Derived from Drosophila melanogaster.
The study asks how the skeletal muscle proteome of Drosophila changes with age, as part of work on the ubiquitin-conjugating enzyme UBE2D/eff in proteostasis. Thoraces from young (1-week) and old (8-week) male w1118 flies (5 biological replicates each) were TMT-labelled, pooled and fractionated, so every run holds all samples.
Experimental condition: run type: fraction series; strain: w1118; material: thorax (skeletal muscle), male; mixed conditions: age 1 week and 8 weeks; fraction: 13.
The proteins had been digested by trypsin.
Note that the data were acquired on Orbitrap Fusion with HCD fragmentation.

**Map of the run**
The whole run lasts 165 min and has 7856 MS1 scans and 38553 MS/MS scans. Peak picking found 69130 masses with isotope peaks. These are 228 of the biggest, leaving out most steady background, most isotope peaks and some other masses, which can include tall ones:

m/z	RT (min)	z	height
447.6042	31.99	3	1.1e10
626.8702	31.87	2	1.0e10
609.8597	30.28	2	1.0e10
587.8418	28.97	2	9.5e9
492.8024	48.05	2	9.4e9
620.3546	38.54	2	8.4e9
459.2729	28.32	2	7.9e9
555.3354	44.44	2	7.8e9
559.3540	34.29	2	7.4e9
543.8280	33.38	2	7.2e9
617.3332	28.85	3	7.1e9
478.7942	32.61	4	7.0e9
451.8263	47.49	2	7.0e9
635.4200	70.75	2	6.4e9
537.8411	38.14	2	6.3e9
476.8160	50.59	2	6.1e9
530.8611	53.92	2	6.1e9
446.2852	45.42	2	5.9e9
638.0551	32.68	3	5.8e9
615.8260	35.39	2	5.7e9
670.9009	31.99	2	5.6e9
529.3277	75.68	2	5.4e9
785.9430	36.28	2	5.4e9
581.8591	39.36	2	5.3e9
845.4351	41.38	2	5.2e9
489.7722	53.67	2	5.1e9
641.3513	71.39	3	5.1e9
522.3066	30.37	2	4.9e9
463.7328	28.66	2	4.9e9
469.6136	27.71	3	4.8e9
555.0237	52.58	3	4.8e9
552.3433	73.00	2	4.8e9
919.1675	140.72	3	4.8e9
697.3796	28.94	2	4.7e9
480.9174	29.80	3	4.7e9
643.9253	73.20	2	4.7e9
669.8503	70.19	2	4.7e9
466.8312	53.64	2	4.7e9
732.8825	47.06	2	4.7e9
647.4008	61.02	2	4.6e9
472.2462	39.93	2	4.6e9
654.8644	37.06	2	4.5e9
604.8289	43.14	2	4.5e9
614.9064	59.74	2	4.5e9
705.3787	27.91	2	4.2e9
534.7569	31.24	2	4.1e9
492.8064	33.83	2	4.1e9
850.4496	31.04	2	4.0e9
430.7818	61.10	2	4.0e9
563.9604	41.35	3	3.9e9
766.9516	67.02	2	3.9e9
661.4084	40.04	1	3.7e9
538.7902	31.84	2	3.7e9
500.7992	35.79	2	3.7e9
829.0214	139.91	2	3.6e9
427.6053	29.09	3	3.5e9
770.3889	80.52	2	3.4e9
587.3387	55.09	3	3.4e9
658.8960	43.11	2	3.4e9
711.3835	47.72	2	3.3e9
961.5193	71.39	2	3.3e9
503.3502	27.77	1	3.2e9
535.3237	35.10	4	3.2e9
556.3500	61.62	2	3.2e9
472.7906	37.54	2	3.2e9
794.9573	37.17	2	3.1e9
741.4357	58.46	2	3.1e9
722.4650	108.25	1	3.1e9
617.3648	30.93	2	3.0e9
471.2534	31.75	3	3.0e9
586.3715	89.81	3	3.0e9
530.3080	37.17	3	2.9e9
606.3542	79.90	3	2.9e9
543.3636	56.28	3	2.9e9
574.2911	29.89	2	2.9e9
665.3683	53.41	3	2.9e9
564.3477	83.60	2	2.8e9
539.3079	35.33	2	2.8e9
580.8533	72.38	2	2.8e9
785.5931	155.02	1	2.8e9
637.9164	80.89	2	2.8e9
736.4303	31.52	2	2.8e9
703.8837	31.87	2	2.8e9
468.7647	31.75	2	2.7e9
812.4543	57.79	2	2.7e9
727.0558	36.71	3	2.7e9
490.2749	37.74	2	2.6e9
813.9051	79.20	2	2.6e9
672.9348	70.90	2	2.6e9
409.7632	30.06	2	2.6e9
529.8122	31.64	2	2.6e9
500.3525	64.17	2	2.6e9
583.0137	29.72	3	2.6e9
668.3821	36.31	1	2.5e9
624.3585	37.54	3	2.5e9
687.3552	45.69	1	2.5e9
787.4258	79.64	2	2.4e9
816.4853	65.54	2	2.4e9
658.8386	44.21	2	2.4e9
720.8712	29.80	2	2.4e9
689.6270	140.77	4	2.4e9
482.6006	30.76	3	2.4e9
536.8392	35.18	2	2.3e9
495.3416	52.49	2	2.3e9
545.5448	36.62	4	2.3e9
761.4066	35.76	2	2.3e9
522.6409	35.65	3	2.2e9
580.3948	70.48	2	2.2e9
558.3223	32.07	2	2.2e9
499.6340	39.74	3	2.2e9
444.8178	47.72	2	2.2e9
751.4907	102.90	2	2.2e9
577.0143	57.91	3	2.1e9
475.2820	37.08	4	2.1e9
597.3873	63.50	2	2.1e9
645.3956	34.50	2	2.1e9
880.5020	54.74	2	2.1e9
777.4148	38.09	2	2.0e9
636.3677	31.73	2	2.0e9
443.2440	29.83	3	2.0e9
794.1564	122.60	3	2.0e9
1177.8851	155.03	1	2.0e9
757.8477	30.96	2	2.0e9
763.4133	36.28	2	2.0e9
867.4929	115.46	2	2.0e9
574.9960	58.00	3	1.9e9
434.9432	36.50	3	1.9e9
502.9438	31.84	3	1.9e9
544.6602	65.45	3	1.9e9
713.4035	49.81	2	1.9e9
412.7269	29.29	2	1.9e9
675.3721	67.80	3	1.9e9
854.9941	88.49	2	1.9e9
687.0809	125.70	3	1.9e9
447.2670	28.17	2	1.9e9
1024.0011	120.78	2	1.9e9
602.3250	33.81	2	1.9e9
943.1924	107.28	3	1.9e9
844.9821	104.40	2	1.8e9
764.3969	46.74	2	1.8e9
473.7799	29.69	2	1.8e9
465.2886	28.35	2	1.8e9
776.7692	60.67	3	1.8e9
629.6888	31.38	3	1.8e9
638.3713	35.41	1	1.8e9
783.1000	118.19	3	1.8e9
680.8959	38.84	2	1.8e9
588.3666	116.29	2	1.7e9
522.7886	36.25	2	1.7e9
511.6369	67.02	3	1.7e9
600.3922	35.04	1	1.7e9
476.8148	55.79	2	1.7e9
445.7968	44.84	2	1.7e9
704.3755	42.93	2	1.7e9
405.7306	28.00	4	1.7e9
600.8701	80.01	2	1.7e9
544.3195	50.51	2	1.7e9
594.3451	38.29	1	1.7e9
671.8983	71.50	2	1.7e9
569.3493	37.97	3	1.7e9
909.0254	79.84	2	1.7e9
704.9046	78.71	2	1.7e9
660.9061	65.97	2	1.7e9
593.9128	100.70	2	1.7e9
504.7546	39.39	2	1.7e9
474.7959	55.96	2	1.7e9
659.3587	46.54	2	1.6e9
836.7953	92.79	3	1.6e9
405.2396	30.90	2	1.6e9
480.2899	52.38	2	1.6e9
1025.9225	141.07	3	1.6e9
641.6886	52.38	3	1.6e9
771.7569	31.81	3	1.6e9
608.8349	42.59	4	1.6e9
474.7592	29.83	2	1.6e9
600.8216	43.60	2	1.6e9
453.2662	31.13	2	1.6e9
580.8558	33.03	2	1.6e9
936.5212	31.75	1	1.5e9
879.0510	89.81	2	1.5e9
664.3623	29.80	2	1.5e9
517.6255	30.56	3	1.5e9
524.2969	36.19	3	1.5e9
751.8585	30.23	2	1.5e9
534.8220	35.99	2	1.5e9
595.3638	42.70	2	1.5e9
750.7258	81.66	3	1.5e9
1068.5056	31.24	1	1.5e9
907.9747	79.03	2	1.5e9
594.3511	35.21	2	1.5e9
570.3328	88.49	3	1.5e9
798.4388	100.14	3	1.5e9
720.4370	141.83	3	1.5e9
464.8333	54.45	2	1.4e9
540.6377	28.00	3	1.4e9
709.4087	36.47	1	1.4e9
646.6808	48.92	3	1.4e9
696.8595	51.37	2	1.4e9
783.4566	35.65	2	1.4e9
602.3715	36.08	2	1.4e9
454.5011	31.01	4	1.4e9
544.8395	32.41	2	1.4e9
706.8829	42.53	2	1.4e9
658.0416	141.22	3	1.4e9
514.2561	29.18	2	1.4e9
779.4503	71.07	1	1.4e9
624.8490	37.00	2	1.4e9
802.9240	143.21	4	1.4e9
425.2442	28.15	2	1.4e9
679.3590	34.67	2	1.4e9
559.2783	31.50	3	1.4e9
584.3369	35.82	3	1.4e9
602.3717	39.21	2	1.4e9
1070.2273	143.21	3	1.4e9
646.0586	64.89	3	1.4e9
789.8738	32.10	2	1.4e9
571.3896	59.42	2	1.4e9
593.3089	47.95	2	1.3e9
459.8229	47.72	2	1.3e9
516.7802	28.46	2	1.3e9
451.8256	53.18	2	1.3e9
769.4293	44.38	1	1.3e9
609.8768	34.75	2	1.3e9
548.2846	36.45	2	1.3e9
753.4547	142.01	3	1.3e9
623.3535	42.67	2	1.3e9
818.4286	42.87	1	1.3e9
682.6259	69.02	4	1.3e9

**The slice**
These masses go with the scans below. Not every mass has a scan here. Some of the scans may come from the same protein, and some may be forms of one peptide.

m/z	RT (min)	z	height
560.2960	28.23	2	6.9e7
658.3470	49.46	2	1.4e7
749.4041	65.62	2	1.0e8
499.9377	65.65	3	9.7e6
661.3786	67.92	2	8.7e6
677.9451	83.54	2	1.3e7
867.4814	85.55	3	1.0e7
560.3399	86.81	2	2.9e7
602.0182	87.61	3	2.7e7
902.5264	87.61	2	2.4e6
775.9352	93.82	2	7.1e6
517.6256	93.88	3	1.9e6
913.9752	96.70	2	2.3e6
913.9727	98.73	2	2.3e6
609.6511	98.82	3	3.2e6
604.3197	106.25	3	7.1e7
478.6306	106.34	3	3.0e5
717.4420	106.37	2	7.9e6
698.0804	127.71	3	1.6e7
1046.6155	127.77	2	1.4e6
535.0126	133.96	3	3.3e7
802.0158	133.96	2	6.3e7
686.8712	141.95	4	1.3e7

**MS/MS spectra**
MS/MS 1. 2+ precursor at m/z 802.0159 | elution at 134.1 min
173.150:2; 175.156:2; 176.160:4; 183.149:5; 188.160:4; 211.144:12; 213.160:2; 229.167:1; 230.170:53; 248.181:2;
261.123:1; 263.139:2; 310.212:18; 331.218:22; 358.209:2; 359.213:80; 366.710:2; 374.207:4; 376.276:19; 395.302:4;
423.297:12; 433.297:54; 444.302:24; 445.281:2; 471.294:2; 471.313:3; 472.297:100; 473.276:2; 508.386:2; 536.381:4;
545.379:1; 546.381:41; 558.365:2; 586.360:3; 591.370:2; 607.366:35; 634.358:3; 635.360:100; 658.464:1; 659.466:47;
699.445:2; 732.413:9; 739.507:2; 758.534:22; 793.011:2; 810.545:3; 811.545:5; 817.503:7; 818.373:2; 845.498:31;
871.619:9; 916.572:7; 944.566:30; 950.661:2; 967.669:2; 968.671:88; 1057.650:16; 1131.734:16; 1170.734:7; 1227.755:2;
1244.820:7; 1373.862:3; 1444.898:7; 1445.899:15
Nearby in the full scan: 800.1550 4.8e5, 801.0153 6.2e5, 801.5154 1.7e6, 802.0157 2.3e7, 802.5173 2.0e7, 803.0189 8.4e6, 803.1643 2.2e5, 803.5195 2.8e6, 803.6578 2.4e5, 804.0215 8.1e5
Rank 1: [+229.1629]-ELYPLVLLGK[+229.1629] (99%)
Protein: Uncharacterized protein, isoform E (AAF47782, B7Z0B2)
Annotated peaks:
y1 376.276
y2 433.297
y3 546.381
y4 659.466
y5 758.534
y6 871.619
y7 968.671
y8 1131.734
y9 1244.820
b1 359.213
b2 472.297
b3 635.360
b4 732.413
b5 845.498
b6 944.566
b7 1057.650
b8 1170.734
b9 1227.755
a1 331.218
a2 444.302
a3 607.366
a5 817.503
a6 916.572
parent-H2O²⁺ 793.011
int PL-CO 183.149
int PL 211.144
int LV 213.160
int YP 261.123
int PLV 310.212
int LYP 374.207
int PLVL 423.297
int YPLV 473.276
int PLVLL 536.381
intact tag 230.170

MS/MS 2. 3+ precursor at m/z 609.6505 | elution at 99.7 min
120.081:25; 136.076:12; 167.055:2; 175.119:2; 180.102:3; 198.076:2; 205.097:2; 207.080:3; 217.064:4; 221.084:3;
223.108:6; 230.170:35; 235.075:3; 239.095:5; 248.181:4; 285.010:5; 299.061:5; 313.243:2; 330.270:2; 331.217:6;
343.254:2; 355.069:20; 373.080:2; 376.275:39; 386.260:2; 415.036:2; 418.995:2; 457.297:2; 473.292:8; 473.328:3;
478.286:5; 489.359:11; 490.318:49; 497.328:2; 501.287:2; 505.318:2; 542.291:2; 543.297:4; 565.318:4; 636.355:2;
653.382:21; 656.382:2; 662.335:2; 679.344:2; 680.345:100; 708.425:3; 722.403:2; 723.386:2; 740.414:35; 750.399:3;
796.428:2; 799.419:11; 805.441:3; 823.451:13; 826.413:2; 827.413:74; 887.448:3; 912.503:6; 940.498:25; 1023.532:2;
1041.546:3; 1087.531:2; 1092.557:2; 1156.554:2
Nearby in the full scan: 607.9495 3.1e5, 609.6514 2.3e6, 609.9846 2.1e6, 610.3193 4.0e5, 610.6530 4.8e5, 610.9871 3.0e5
Rank 1: [+229.1629]-TFSDFLM[+15.9949]SYNK[+229.1629] (99%)
Protein: Mitochondrial import inner membrane translocase subunit Tim9 (Tim9a, Q9VYD7)
Annotated peaks:
y1 376.275
y2 490.318
y3 653.382
y4 740.414
y5 887.448
b1 331.217
b2 478.286
b3 565.318
b4 680.345
b5 827.413
b6 940.498
b7 1087.531
y2-NH3 473.292
y3-NH3 636.355
y4-H2O 722.403
y4-NH3 723.386
y5-CH4SO 823.451
b4-H2O 662.335
b7-CH4SO 1023.532
b8-H2O 1156.554
a5 799.419
a6 912.503
int M[+15.9949]S-CO 207.080
int M[+15.9949]S-H2O 217.064
int M[+15.9949]S 235.075
imm. F 120.081
imm. Y 136.076
intact tag 230.170

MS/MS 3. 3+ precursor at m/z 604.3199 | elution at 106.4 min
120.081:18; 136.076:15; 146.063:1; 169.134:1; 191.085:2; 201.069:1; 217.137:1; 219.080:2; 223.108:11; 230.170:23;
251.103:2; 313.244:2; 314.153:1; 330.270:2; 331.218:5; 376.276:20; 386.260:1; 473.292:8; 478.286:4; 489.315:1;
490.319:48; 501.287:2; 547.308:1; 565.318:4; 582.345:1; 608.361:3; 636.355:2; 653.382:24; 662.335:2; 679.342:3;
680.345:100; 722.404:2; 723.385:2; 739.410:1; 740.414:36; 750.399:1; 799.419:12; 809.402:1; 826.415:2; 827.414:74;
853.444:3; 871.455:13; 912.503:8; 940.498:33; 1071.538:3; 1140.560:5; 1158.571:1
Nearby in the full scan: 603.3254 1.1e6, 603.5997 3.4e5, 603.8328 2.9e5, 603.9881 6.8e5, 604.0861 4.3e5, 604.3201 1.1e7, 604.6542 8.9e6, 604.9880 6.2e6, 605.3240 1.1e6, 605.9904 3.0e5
Compared with scan 2, this peptide measures about 15.99 Da lighter. Shared peaks include that scan's b3, b4, b5, b6, y1, y2, y3 and y4. Moved by the same mass: that scan's b7 to 1071.538, y5 to 871.455.
Rank 1: [+229.1629]-TFSDFLMSYNK[+229.1629] (99%)
Protein: Mitochondrial import inner membrane translocase subunit Tim9 (Tim9a, Q9VYD7)
Annotated peaks:
y1 376.276
y2 490.319
y3 653.382
y4 740.414
y5 871.455
b1 331.218
b2 478.286
b3 565.318
b4 680.345
b5 827.414
b6 940.498
b7 1071.538
b8 1158.571
y2-NH3 473.292
y3-NH3 636.355
y4-H2O 722.404
y4-NH3 723.385
y5-H2O 853.444
b3-H2O 547.308
b4-H2O 662.335
b5-H2O 809.402
b8-H2O 1140.560
a5 799.419
a6 912.503
int MS-CO 191.085
int MS-H2O 201.069
int MS 219.080
int SY-CO 223.108
int SY 251.103
imm. F 120.081
imm. Y 136.076
intact tag 230.170

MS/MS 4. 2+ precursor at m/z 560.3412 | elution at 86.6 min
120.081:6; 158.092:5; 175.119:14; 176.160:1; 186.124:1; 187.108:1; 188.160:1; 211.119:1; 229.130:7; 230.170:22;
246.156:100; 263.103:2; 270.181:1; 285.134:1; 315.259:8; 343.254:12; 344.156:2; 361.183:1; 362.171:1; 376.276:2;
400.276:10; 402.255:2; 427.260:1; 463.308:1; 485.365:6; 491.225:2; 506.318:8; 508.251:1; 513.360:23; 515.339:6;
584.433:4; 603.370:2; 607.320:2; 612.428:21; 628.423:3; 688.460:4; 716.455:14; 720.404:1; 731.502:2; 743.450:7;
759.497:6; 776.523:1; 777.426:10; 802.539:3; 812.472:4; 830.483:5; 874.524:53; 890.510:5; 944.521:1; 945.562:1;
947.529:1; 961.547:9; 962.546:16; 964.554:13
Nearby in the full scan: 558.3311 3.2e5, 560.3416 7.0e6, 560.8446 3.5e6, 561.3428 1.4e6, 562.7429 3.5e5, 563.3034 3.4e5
Rank 1: [+229.1629]-LGLVFDAR (99%)
Protein: UDP-glucose:glycoprotein glucosyltransferase (Uggt, Q09332)
Annotated peaks:
y1 175.119
y2 246.156
y3 361.183
y4 508.251
y5 607.320
y6 720.404
y7 777.426
b1 343.254
b2 400.276
b3 513.360
b4 612.428
b5 759.497
b6 874.524
b7 945.562
y1-NH3 158.092
y2-NH3 229.130
y3-NH3 344.156
y4-NH3 491.225
a1 315.259
a3 485.365
a4 584.433
a5 731.502
int FD 263.103
int GLV 270.181
int VFD 362.171
imm. F 120.081
intact tag 230.170

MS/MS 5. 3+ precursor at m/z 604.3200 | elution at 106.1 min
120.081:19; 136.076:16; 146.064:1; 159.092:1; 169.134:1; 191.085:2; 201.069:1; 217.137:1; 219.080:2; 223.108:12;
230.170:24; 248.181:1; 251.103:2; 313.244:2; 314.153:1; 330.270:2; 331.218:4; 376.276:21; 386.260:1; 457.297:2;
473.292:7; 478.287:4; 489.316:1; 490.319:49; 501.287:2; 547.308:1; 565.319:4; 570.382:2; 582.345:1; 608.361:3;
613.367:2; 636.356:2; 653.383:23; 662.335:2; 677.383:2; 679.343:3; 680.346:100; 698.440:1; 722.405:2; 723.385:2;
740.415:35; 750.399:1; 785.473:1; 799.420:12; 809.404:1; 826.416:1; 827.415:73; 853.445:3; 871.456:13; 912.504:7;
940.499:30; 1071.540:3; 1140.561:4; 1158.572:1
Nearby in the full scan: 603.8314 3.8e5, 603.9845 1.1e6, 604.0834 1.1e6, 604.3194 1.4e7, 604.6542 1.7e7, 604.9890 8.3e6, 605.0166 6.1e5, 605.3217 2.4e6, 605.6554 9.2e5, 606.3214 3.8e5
The same precursor as scan 3 and at about the same time. Shared peaks include that scan's b6, b7, b8, y1, y2, y3, y4 and y5.
Rank 1: [+229.1629]-TFSDFLMSYNK[+229.1629] (99%)
Protein: Mitochondrial import inner membrane translocase subunit Tim9 (Tim9a, Q9VYD7)
Annotated peaks:
y1 376.276
y2 490.319
y3 653.383
y4 740.415
y5 871.456
b1 331.218
b2 478.287
b3 565.319
b4 680.346
b5 827.415
b6 940.499
b7 1071.540
b8 1158.572
y2-NH3 473.292
y3-NH3 636.356
y4-H2O 722.405
y4-NH3 723.385
y5-H2O 853.445
b3-H2O 547.308
b4-H2O 662.335
b5-H2O 809.404
b8-H2O 1140.561
a5 799.420
a6 912.504
int MS-CO 191.085
int MS-H2O 201.069
int MS 219.080
int SY-CO 223.108
int SY 251.103
imm. F 120.081
imm. Y 136.076
intact tag 230.170

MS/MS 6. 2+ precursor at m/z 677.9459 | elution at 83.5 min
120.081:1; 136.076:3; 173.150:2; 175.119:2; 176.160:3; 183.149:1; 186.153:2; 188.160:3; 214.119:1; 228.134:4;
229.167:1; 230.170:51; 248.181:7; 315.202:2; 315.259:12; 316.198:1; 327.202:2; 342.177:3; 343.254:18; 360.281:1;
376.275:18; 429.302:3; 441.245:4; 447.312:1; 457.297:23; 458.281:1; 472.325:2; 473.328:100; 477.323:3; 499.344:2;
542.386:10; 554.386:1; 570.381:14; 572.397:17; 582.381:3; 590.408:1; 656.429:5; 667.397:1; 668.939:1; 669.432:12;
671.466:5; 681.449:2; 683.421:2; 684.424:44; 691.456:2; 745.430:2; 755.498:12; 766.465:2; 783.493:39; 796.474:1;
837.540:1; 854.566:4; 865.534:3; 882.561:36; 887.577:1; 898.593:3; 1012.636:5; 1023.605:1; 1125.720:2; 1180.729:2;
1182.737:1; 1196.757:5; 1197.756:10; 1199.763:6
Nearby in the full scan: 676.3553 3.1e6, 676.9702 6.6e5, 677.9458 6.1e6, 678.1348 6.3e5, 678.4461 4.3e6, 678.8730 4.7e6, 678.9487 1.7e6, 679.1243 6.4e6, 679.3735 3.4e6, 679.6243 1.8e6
Rank 1: [+229.1629]-LNLNVVPK[+229.1629] (99%)
Protein: Phosphatidylinositol 4-kinase type 2 (Pi4KIIalpha, Q8STF7)
Annotated peaks:
y1 376.275
y2 473.328
y3 572.397
y4 671.466
y6 898.593
y7 1012.636
b1 343.254
b2 457.297
b3 570.381
b4 684.424
b5 783.493
b6 882.561
y3-H2O 554.386
b4-NH3 667.397
b5-NH3 766.465
b6-NH3 865.534
a1 315.259
a2 429.302
a3 542.386
a4 656.429
a5 755.498
a6 854.566
parent-H2O²⁺ 668.939
parent-NH3²⁺ 669.432
int NV 214.119
int NL 228.134
int LNV 327.202
int NLN 342.177
int NLNV 441.245
intact tag 230.170

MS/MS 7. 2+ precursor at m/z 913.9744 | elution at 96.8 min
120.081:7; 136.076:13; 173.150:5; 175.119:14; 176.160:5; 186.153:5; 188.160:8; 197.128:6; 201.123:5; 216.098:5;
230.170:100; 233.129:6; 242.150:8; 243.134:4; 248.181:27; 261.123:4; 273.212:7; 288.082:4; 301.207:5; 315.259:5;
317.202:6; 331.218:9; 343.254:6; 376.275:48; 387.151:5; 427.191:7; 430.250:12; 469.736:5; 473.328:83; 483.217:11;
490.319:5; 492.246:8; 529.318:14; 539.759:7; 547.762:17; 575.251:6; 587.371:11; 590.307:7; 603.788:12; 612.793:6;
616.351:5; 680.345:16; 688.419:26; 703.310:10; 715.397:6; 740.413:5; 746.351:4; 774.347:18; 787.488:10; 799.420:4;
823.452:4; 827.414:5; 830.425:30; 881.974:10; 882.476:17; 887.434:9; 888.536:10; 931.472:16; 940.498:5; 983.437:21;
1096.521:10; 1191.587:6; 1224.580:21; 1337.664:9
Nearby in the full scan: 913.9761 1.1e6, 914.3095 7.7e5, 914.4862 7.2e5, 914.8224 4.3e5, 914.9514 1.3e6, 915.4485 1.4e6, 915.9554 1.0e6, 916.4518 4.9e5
The same neutral mass as scan 2, at another charge, but 3 min earlier. The peaks in common include scan 2's b1, b4, b5, b6, y1, y2 and y4.
Rank 1: [+229.1629]-TFSDFLM[+15.9949]SYNK[+229.1629] (99%)
Protein: Mitochondrial import inner membrane translocase subunit Tim9 (Tim9a, Q9VYD7)
Annotated peaks:
y1 376.275
y2 490.319
y4 740.413
b1 331.218
b4 680.345
b5 827.414
b6 940.498
y5-CH4SO 823.452
a5 799.420
parent-CH4SO²⁺ 881.974
imm. F 120.081
imm. Y 136.076
intact tag 230.170
parent-CH4SO²⁺ isotope 882.476

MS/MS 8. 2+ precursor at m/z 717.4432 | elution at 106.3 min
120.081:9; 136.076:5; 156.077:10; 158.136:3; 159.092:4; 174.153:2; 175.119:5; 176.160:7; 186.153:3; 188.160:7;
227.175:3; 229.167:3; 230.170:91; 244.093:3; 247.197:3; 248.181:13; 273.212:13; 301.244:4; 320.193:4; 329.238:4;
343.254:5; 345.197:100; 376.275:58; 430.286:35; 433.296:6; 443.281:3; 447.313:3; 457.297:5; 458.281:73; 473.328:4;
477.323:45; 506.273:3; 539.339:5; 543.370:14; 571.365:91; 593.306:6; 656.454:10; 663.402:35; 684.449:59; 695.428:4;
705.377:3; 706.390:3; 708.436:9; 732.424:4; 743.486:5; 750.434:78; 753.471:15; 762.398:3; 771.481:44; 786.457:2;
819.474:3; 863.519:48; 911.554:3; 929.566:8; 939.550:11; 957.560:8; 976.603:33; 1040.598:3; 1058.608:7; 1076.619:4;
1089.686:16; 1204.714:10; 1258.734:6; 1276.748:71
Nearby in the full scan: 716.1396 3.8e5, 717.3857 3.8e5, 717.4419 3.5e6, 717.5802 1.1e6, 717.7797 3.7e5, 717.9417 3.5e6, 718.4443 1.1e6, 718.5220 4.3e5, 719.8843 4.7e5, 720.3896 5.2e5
Rank 1: [+229.1629]-DILLSWTK[+229.1629] (99%)
Protein: Sex-regulated protein janus-B (ocn, Q9Y170)
Annotated peaks:
y1 376.275
y2 477.323
y3 663.402
y4 750.434
y5 863.519
y6 976.603
y7 1089.686
b1 345.197
b2 458.281
b3 571.365
b4 684.449
b5 771.481
b6 957.560
b7 1058.608
y4-H2O 732.424
b5-H2O 753.471
b6-H2O 939.550
b7-H2O 1040.598
a2 430.286
a3 543.370
a4 656.454
a5 743.486
a6 929.566
parent-H2O²⁺ 708.436
int IL 227.175
imm. W 159.092
intact tag 230.170

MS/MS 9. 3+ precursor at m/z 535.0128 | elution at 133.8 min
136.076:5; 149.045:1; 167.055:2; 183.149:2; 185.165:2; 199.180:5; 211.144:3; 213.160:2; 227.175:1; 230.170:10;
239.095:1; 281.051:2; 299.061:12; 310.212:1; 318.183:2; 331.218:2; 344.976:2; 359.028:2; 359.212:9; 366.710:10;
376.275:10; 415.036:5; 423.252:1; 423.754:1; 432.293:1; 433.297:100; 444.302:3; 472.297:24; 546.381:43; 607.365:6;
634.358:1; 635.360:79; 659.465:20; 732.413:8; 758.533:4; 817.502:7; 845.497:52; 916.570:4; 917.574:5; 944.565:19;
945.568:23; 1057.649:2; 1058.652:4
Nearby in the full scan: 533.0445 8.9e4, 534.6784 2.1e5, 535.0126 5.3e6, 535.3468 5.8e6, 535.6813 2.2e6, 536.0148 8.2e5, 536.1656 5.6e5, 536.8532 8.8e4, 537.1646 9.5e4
Same neutral mass as scan 1, in a different charge state and at about the same time. Recurring here: that scan's b5, b6, b7, y1, y2, y3, y4 and y5.
Rank 1: [+229.1629]-ELYPLVLLGK[+229.1629] (99%)
Protein: Uncharacterized protein, isoform E (AAF47782, B7Z0B2)
Annotated peaks:
y1 376.275
y2 433.297
y3 546.381
y4 659.465
y5 758.533
b1 359.212
b2 472.297
b3 635.360
b4 732.413
b5 845.497
b6 944.565
b7 1057.649
a1 331.218
a2 444.302
a3 607.365
a5 817.502
a6 916.570
int PL-CO 183.149
int LV-CO 185.165
int LL-CO 199.180
int PL 211.144
int LV 213.160
int LL 227.175
int PLV 310.212
imm. Y 136.076
intact tag 230.170

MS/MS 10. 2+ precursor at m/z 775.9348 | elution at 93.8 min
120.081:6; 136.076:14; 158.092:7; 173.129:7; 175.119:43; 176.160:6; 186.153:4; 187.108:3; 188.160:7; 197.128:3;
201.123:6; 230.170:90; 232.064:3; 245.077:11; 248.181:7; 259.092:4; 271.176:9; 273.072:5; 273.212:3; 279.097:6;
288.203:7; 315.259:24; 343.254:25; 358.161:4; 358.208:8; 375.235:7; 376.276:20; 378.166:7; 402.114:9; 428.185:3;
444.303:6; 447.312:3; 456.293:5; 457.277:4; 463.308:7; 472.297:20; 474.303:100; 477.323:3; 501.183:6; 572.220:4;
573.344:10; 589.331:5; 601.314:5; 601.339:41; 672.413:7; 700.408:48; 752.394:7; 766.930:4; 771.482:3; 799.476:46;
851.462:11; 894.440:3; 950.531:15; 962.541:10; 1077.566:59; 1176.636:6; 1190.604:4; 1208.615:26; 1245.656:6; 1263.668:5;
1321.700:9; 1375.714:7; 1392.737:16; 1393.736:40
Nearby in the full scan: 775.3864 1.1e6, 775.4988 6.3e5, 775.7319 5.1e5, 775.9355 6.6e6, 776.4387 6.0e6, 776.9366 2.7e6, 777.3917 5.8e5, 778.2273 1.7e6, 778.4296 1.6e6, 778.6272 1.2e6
Rank 1: [+229.1629]-IEEVVYDVSIR (99%)
Protein: Translin (trsn, Q7JVK6)
Annotated peaks:
y1 175.119
y2 288.203
y3 375.235
y4 474.303
y5 589.331
y6 752.394
y7 851.462
y8 950.531
y10 1208.615
b1 343.254
b2 472.297
b3 601.339
b4 700.408
b5 799.476
b6 962.541
b7 1077.566
b8 1176.636
b9 1263.668
y1-NH3 158.092
y2-NH3 271.176
y3-NH3 358.208
y4-H2O 456.293
y4-NH3 457.277
y10-H2O 1190.604
b9-H2O 1245.656
a1 315.259
a2 444.303
a3 573.344
a4 672.413
a5 771.482
parent-H2O²⁺ 766.930
int SI-CO 173.129
int VS 187.108
int SI 201.123
int EE 259.092
int YD 279.097
int EEV 358.161
int VYD 378.166
imm. Y 136.076
intact tag 230.170

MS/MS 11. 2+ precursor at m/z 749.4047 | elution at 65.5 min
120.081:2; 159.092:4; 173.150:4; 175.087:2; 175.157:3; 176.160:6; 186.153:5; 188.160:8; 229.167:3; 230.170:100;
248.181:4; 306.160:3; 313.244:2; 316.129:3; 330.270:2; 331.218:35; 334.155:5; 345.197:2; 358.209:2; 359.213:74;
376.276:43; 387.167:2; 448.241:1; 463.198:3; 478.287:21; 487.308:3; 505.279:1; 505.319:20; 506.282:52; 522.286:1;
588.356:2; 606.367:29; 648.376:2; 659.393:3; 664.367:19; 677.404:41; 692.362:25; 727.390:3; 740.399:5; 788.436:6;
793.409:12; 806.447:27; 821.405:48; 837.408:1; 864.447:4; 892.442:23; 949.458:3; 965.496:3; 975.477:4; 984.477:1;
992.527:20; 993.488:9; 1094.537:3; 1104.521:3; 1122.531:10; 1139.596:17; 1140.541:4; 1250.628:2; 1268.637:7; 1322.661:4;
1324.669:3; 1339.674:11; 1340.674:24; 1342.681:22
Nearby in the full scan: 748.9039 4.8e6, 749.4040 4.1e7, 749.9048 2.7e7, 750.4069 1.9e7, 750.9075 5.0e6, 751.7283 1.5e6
Rank 1: [+229.1629]-EFWEATEK[+229.1629] (99%)
Protein: Eukaryotic translation initiation factor 3 subunit A (eIF3a, Q9VN25)
Annotated peaks:
y1 376.276
y2 505.319
y3 606.367
y4 677.404
y5 806.447
y6 992.527
y7 1139.596
b1 359.213
b2 506.282
b3 692.362
b4 821.405
b5 892.442
b6 993.488
b7 1122.531
y2-H2O 487.308
y3-H2O 588.356
y4-H2O 659.393
y5-H2O 788.436
b6-H2O 975.477
b7-H2O 1104.521
a1 331.218
a2 478.287
a3 664.367
a4 793.409
a5 864.447
a6 965.496
a7 1094.537
parent-H2O²⁺ 740.399
int FW-CO 306.160
int WE 316.129
int FW 334.155
int WEA 387.167
int FWE 463.198
imm. F 120.081
imm. W 159.092
intact tag 230.170

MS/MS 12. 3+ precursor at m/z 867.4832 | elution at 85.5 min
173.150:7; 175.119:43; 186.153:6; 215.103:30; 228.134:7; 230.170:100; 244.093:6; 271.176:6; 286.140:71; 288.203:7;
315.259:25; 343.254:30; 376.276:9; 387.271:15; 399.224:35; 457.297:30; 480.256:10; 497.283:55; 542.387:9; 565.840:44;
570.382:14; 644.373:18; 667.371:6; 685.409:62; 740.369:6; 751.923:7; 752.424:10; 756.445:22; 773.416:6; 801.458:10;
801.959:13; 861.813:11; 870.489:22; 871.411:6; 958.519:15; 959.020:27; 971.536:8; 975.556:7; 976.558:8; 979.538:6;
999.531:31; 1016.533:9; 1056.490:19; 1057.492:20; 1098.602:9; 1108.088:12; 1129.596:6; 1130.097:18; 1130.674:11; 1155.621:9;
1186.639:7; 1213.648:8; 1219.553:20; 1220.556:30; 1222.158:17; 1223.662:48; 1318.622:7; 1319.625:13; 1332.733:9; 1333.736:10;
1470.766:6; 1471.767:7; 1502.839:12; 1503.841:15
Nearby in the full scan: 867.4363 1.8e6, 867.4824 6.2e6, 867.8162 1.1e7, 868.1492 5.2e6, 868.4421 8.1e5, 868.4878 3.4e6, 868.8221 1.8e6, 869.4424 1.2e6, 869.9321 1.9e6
Rank 1: [+229.1629]-INLDANEVGLSDK[+229.1629]EQEVLR (99%)
Protein: IP11040p (Dmel\CG18547, Q9VGF3)
Annotated peaks:
y1 175.119
y2 288.203
y3 387.271
y5 644.373
y6 773.416
y7 1130.674
y7²⁺ 565.840
y9 1332.733
y11 1502.839
y11²⁺ 751.923
y12²⁺ 801.458
y15²⁺ 958.519
y18²⁺ 1129.596
b1 343.254
b2 457.297
b3 570.382
b4 685.409
b5 756.445
b6 870.489
b7 999.531
b8 1098.602
b9 1155.621
b12 1470.766
y2-NH3 271.176
a1 315.259
a3 542.387
a7 971.536
parent-NH3³⁺ 861.813
int NL 228.134
int NE 244.093
int EVG 286.140
int EVGL 399.224
intact tag 230.170
y11²⁺ isotope 752.424
y12²⁺ isotope 801.959
y15²⁺ isotope 959.020
y9 isotope 1333.736
b12 isotope 1471.767
y11 isotope 1503.841

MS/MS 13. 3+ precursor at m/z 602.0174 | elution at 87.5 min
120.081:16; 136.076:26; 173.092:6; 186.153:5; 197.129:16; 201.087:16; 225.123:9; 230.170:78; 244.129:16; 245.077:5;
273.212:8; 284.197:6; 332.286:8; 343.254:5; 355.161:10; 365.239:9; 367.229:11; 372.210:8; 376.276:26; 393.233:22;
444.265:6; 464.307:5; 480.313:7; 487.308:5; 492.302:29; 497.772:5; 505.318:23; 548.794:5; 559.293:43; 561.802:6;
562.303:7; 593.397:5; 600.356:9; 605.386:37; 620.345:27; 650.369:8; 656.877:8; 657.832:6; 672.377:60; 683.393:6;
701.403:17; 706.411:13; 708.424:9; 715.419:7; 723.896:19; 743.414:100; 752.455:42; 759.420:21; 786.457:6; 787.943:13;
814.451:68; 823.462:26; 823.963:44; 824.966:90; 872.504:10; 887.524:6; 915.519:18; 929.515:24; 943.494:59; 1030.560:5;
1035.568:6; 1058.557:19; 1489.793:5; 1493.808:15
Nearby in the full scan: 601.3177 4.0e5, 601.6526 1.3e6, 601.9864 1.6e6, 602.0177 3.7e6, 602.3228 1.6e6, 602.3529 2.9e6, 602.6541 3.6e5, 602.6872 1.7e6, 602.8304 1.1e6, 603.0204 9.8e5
Rank 1: [+229.1629]-YVIFYIRDEK[+229.1629] (99%)
Protein: Cofilin/actin-depolymerizing factor homolog (tsr, P45594)
Annotated peaks:
y1 376.276
y2 505.318
y3 620.345
y8²⁺ 656.877
y9²⁺ 706.411
b1 393.233
b2 492.302
b3 605.386
b4 752.455
b5 915.519
b8²⁺ 650.369
y2-H2O 487.308
y4-NH3 759.420
y5-NH3 872.504
y6-NH3 1035.568
a1 365.239
a2 464.307
a5 887.524
imm. F 120.081
imm. Y 136.076
intact tag 230.170

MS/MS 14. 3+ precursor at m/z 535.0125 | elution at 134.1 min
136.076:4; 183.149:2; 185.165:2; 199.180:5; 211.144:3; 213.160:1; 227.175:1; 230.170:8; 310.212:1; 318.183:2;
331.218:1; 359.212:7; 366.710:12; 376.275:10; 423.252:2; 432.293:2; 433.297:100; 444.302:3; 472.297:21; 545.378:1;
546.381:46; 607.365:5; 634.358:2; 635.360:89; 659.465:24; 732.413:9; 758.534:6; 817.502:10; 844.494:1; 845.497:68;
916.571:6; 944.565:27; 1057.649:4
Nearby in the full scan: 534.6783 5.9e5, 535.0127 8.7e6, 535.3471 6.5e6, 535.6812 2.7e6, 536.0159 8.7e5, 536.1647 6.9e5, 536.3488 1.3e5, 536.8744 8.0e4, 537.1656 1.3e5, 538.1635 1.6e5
Same precursor as scan 9 and at about the same time. Shared peaks include that scan's b5, b6, b7, y1, y2, y3, y4 and y5.
Rank 1: [+229.1629]-ELYPLVLLGK[+229.1629] (99%)
Protein: Uncharacterized protein, isoform E (AAF47782, B7Z0B2)
Annotated peaks:
y1 376.275
y2 433.297
y3 546.381
y4 659.465
y5 758.534
b1 359.212
b2 472.297
b3 635.360
b4 732.413
b5 845.497
b6 944.565
b7 1057.649
a1 331.218
a2 444.302
a3 607.365
a5 817.502
a6 916.571
int PL-CO 183.149
int LV-CO 185.165
int LL-CO 199.180
int PL 211.144
int LV 213.160
int LL 227.175
int PLV 310.212
imm. Y 136.076
intact tag 230.170

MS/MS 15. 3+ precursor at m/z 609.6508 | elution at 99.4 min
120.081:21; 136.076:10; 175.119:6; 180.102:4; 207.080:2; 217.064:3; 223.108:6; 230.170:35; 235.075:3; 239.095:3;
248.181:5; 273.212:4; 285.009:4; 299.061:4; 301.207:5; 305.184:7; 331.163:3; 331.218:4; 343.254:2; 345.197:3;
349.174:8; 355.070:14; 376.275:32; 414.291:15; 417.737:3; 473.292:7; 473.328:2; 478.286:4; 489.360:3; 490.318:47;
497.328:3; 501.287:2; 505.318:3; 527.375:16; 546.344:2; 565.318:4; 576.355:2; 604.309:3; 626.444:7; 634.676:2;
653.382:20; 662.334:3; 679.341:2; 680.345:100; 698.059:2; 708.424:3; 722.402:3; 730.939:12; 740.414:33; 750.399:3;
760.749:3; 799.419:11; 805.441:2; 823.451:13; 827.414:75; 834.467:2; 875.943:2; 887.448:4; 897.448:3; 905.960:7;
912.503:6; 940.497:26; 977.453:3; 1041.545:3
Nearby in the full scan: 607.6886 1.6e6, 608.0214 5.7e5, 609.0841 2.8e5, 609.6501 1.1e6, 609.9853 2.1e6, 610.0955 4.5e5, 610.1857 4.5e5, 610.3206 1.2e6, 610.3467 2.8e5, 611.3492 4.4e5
The same precursor as scan 2 and at about the same time. The peaks in common include that scan's b4, b5, b6, y1, y2, y3, y4 and y5.
Rank 1: [+229.1629]-TFSDFLM[+15.9949]SYNK[+229.1629] (99%)
Protein: Mitochondrial import inner membrane translocase subunit Tim9 (Tim9a, Q9VYD7)
Annotated peaks:
y1 376.275
y2 490.318
y3 653.382
y4 740.414
y5 887.448
b1 331.218
b2 478.286
b3 565.318
b4 680.345
b5 827.414
b6 940.497
y2-NH3 473.292
y4-H2O 722.402
y5-CH4SO 823.451
b4-H2O 662.334
a5 799.419
a6 912.503
int M[+15.9949]S-CO 207.080
int M[+15.9949]S-H2O 217.064
int M[+15.9949]S 235.075
imm. F 120.081
imm. Y 136.076
intact tag 230.170

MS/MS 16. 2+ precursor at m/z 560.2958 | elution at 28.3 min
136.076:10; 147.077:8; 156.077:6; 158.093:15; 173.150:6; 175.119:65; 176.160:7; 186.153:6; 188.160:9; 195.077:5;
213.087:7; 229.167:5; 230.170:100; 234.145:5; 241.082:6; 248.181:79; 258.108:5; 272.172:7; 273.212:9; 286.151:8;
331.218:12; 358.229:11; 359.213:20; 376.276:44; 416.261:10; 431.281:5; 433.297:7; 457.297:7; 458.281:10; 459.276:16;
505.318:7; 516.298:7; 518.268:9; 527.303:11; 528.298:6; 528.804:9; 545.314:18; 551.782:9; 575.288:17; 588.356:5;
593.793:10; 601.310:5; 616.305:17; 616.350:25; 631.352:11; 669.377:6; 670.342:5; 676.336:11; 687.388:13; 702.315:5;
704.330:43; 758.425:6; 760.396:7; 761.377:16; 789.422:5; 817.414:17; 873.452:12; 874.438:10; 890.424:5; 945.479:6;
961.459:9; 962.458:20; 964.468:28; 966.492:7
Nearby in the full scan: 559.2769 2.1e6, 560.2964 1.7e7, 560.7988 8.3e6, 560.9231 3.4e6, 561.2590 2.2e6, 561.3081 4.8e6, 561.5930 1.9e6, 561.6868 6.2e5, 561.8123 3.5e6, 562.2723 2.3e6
Rank 1: [+229.1629]-ESEELQR (90%)
Protein: Eukaryotic translation initiation factor 3 subunit A (eIF3a, Q9VN25)
Annotated peaks:
y1 175.119
y3 416.261
y6 761.377
b1 359.213
b3 575.288
b4 704.330
b5 817.414
b6 945.479
y1-NH3 158.093
y2-NH3 286.151
a1 331.218
a4 676.336
a5 789.422
parent-NH3²⁺ 551.782
intact tag 230.170

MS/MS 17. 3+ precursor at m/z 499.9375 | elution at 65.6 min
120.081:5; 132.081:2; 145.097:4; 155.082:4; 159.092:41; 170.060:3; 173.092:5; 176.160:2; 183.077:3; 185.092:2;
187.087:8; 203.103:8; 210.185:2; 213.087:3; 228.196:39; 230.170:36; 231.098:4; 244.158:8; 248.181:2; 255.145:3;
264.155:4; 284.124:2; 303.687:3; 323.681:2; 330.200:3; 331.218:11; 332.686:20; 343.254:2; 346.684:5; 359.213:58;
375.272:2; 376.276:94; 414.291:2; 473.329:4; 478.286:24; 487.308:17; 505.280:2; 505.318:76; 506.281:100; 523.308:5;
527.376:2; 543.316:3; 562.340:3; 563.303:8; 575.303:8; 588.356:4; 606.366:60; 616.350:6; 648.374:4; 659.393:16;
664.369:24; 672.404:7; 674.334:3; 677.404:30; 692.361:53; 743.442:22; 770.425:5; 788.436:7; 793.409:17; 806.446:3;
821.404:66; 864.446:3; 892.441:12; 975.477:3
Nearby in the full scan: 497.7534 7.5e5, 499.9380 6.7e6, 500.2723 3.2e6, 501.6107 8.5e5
Same neutral mass as scan 11, in a different charge state and at about the same time. Recurring here: that scan's b3, b4, b5, y1, y2, y3, y4 and y5.
Rank 1: [+229.1629]-EFWEATEK[+229.1629] (99%)
Protein: Eukaryotic translation initiation factor 3 subunit A (eIF3a, Q9VN25)
Annotated peaks:
y1 376.276
y2 505.318
y3 606.366
y3²⁺ 303.687
y4 677.404
y5 806.446
b1 359.213
b2 506.281
b3 692.361
b4 821.404
b5 892.441
y2-H2O 487.308
y2-H2O²⁺ 244.158
y3-H2O 588.356
y4-H2O 659.393
y4-H2O²⁺ 330.200
y5-H2O 788.436
b6-H2O 975.477
a1 331.218
a2 478.286
a3 664.369
a4 793.409
a5 864.446
int AT-CO 145.097
int AT-H2O 155.082
int AT 173.092
int TE-CO 203.103
int TE-H2O 213.087
int TE 231.098
imm. F 120.081
imm. W 159.092
intact tag 230.170

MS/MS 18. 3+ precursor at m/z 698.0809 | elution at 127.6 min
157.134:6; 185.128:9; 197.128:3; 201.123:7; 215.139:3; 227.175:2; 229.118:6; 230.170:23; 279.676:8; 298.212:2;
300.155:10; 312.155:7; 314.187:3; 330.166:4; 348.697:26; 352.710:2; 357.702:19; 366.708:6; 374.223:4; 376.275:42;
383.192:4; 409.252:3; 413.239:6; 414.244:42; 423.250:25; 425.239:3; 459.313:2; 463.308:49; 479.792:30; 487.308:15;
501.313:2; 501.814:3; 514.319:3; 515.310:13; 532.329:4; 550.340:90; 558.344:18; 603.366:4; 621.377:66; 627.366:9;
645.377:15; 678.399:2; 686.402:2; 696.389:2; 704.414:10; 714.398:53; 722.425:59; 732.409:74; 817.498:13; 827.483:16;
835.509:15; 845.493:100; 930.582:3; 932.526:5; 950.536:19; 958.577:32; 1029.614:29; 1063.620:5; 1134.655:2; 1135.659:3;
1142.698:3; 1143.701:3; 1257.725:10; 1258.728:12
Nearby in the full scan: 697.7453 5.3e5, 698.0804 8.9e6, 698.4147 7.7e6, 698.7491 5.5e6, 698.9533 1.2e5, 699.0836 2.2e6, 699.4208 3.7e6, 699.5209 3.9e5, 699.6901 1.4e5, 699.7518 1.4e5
Rank 1: [+229.1629]-GSLASSLLALDLTASSK[+229.1629] (99%)
Protein: UDP-glucose:glycoprotein glucosyltransferase (Uggt, Q09332)
Annotated peaks:
y1 376.275
y2 463.308
y3 550.340
y4 621.377
y5 722.425
y6 835.509
y7 950.536
y8 1063.620
y9 1134.655
b2 374.223
b3 487.308
b4 558.344
b5 645.377
b6 732.409
b7 845.493
b8 958.577
b9 1029.614
b10 1142.698
b11 1257.725
y3-H2O 532.329
y4-H2O 603.366
y5-H2O 704.414
y5-H2O²⁺ 352.710
y6-H2O 817.498
y6-H2O²⁺ 409.252
y7-H2O 932.526
b5-H2O 627.366
b6-H2O 714.398
b7-H2O 827.483
a3 459.313
a8 930.582
int LA-CO 157.134
int LA 185.128
int LT-H2O 197.128
int SL 201.123
int LT 215.139
int LL 227.175
int LD 229.118
int LLA 298.212
int ALD 300.155
int DLT-H2O 312.155
int DLT 330.166
int LALD 413.239
intact tag 230.170
y9 isotope 1135.659
b10 isotope 1143.701
b11 isotope 1258.728

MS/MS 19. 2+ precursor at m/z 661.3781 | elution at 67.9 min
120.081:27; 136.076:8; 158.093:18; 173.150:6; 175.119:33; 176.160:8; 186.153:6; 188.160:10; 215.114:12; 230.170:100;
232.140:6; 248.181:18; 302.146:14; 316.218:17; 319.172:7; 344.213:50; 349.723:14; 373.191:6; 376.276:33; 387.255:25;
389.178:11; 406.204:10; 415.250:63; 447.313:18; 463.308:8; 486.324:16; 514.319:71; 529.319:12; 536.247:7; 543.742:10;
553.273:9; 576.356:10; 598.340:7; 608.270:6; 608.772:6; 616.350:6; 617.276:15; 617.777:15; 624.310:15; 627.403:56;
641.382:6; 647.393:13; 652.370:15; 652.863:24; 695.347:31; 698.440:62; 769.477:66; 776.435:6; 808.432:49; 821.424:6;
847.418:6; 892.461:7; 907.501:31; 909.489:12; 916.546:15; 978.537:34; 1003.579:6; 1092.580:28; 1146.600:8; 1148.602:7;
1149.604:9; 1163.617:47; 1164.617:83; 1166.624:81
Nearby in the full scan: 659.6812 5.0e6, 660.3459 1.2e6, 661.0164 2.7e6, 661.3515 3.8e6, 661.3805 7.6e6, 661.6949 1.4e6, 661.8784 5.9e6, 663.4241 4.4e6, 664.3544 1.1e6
Rank 1: [+229.1629]-NAVLAAFSSGR (99%)
Protein: Brahma associated protein 55kD (Bap55, Q7K012)
Annotated peaks:
y1 175.119
y2 232.140
y3 319.172
y4 406.204
y5 553.273
y6 624.310
y7 695.347
y8 808.432
y9 907.501
y10 978.537
b1 344.213
b2 415.250
b3 514.319
b4 627.403
b5 698.440
b6 769.477
b7 916.546
b8 1003.579
y1-NH3 158.093
y2-NH3 215.114
y3-NH3 302.146
y4-NH3 389.178
y5-NH3 536.247
a1 316.218
a2 387.255
a3 486.324
parent-H2O²⁺ 652.370
parent-NH3²⁺ 652.863
imm. F 120.081
intact tag 230.170

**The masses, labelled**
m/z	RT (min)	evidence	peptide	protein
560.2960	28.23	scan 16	[+229.1629]-ESEELQR	eIF3a
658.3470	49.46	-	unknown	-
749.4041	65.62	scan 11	[+229.1629]-EFWEATEK[+229.1629]	eIF3a
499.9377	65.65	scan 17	[+229.1629]-EFWEATEK[+229.1629]	eIF3a
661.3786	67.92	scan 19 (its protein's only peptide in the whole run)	[+229.1629]-NAVLAAFSSGR	Bap55 (rests on one peptide)
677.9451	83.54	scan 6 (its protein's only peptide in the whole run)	[+229.1629]-LNLNVVPK[+229.1629]	Pi4KIIalpha (rests on one peptide)
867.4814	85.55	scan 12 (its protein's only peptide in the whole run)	[+229.1629]-INLDANEVGLSDK[+229.1629]EQEVLR	IP11040p (Q9VGF3) (rests on one peptide)
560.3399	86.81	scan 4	[+229.1629]-LGLVFDAR	Uggt
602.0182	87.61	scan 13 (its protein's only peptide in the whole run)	[+229.1629]-YVIFYIRDEK[+229.1629]	tsr (rests on one peptide)
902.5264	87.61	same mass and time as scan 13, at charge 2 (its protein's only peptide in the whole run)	[+229.1629]-YVIFYIRDEK[+229.1629]	tsr (rests on one peptide)
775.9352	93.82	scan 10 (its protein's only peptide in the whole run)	[+229.1629]-IEEVVYDVSIR	trsn (rests on one peptide)
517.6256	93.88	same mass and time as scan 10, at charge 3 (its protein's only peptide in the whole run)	[+229.1629]-IEEVVYDVSIR	trsn (rests on one peptide)
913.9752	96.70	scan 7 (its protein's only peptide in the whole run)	[+229.1629]-TFSDFLM[+15.9949]SYNK[+229.1629]	Tim9a (rests on one peptide)
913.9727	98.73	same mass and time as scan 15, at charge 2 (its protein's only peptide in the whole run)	[+229.1629]-TFSDFLM[+15.9949]SYNK[+229.1629]	Tim9a (rests on one peptide)
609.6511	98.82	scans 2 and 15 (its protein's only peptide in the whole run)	[+229.1629]-TFSDFLM[+15.9949]SYNK[+229.1629]	Tim9a (rests on one peptide)
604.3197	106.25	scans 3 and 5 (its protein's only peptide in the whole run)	[+229.1629]-TFSDFLMSYNK[+229.1629]	Tim9a (rests on one peptide)
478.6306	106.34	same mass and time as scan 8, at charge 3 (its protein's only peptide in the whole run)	[+229.1629]-DILLSWTK[+229.1629]	ocn (rests on one peptide)
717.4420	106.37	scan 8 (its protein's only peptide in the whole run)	[+229.1629]-DILLSWTK[+229.1629]	ocn (rests on one peptide)
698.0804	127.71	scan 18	[+229.1629]-GSLASSLLALDLTASSK[+229.1629]	Uggt
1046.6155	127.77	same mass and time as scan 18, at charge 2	[+229.1629]-GSLASSLLALDLTASSK[+229.1629]	Uggt
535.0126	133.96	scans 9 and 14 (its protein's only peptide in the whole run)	[+229.1629]-ELYPLVLLGK[+229.1629]	Uncharacterized protein, isoform E (B7Z0B2) (rests on one peptide)
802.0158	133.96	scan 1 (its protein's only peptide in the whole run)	[+229.1629]-ELYPLVLLGK[+229.1629]	Uncharacterized protein, isoform E (B7Z0B2) (rests on one peptide)
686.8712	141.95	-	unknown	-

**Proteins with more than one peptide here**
- Scans 4 and 18: 2 peptides of UDP-glucose:glycoprotein glucosyltransferase (Uggt, Q09332). These scans cover residues 419-435 and 518-525 of its 1548 residues.
- Scans 11, 16 and 17: 2 peptides of Eukaryotic translation initiation factor 3 subunit A (eIF3a, Q9VN25). These scans cover residues 676-682 and 726-733 of its 1140 residues.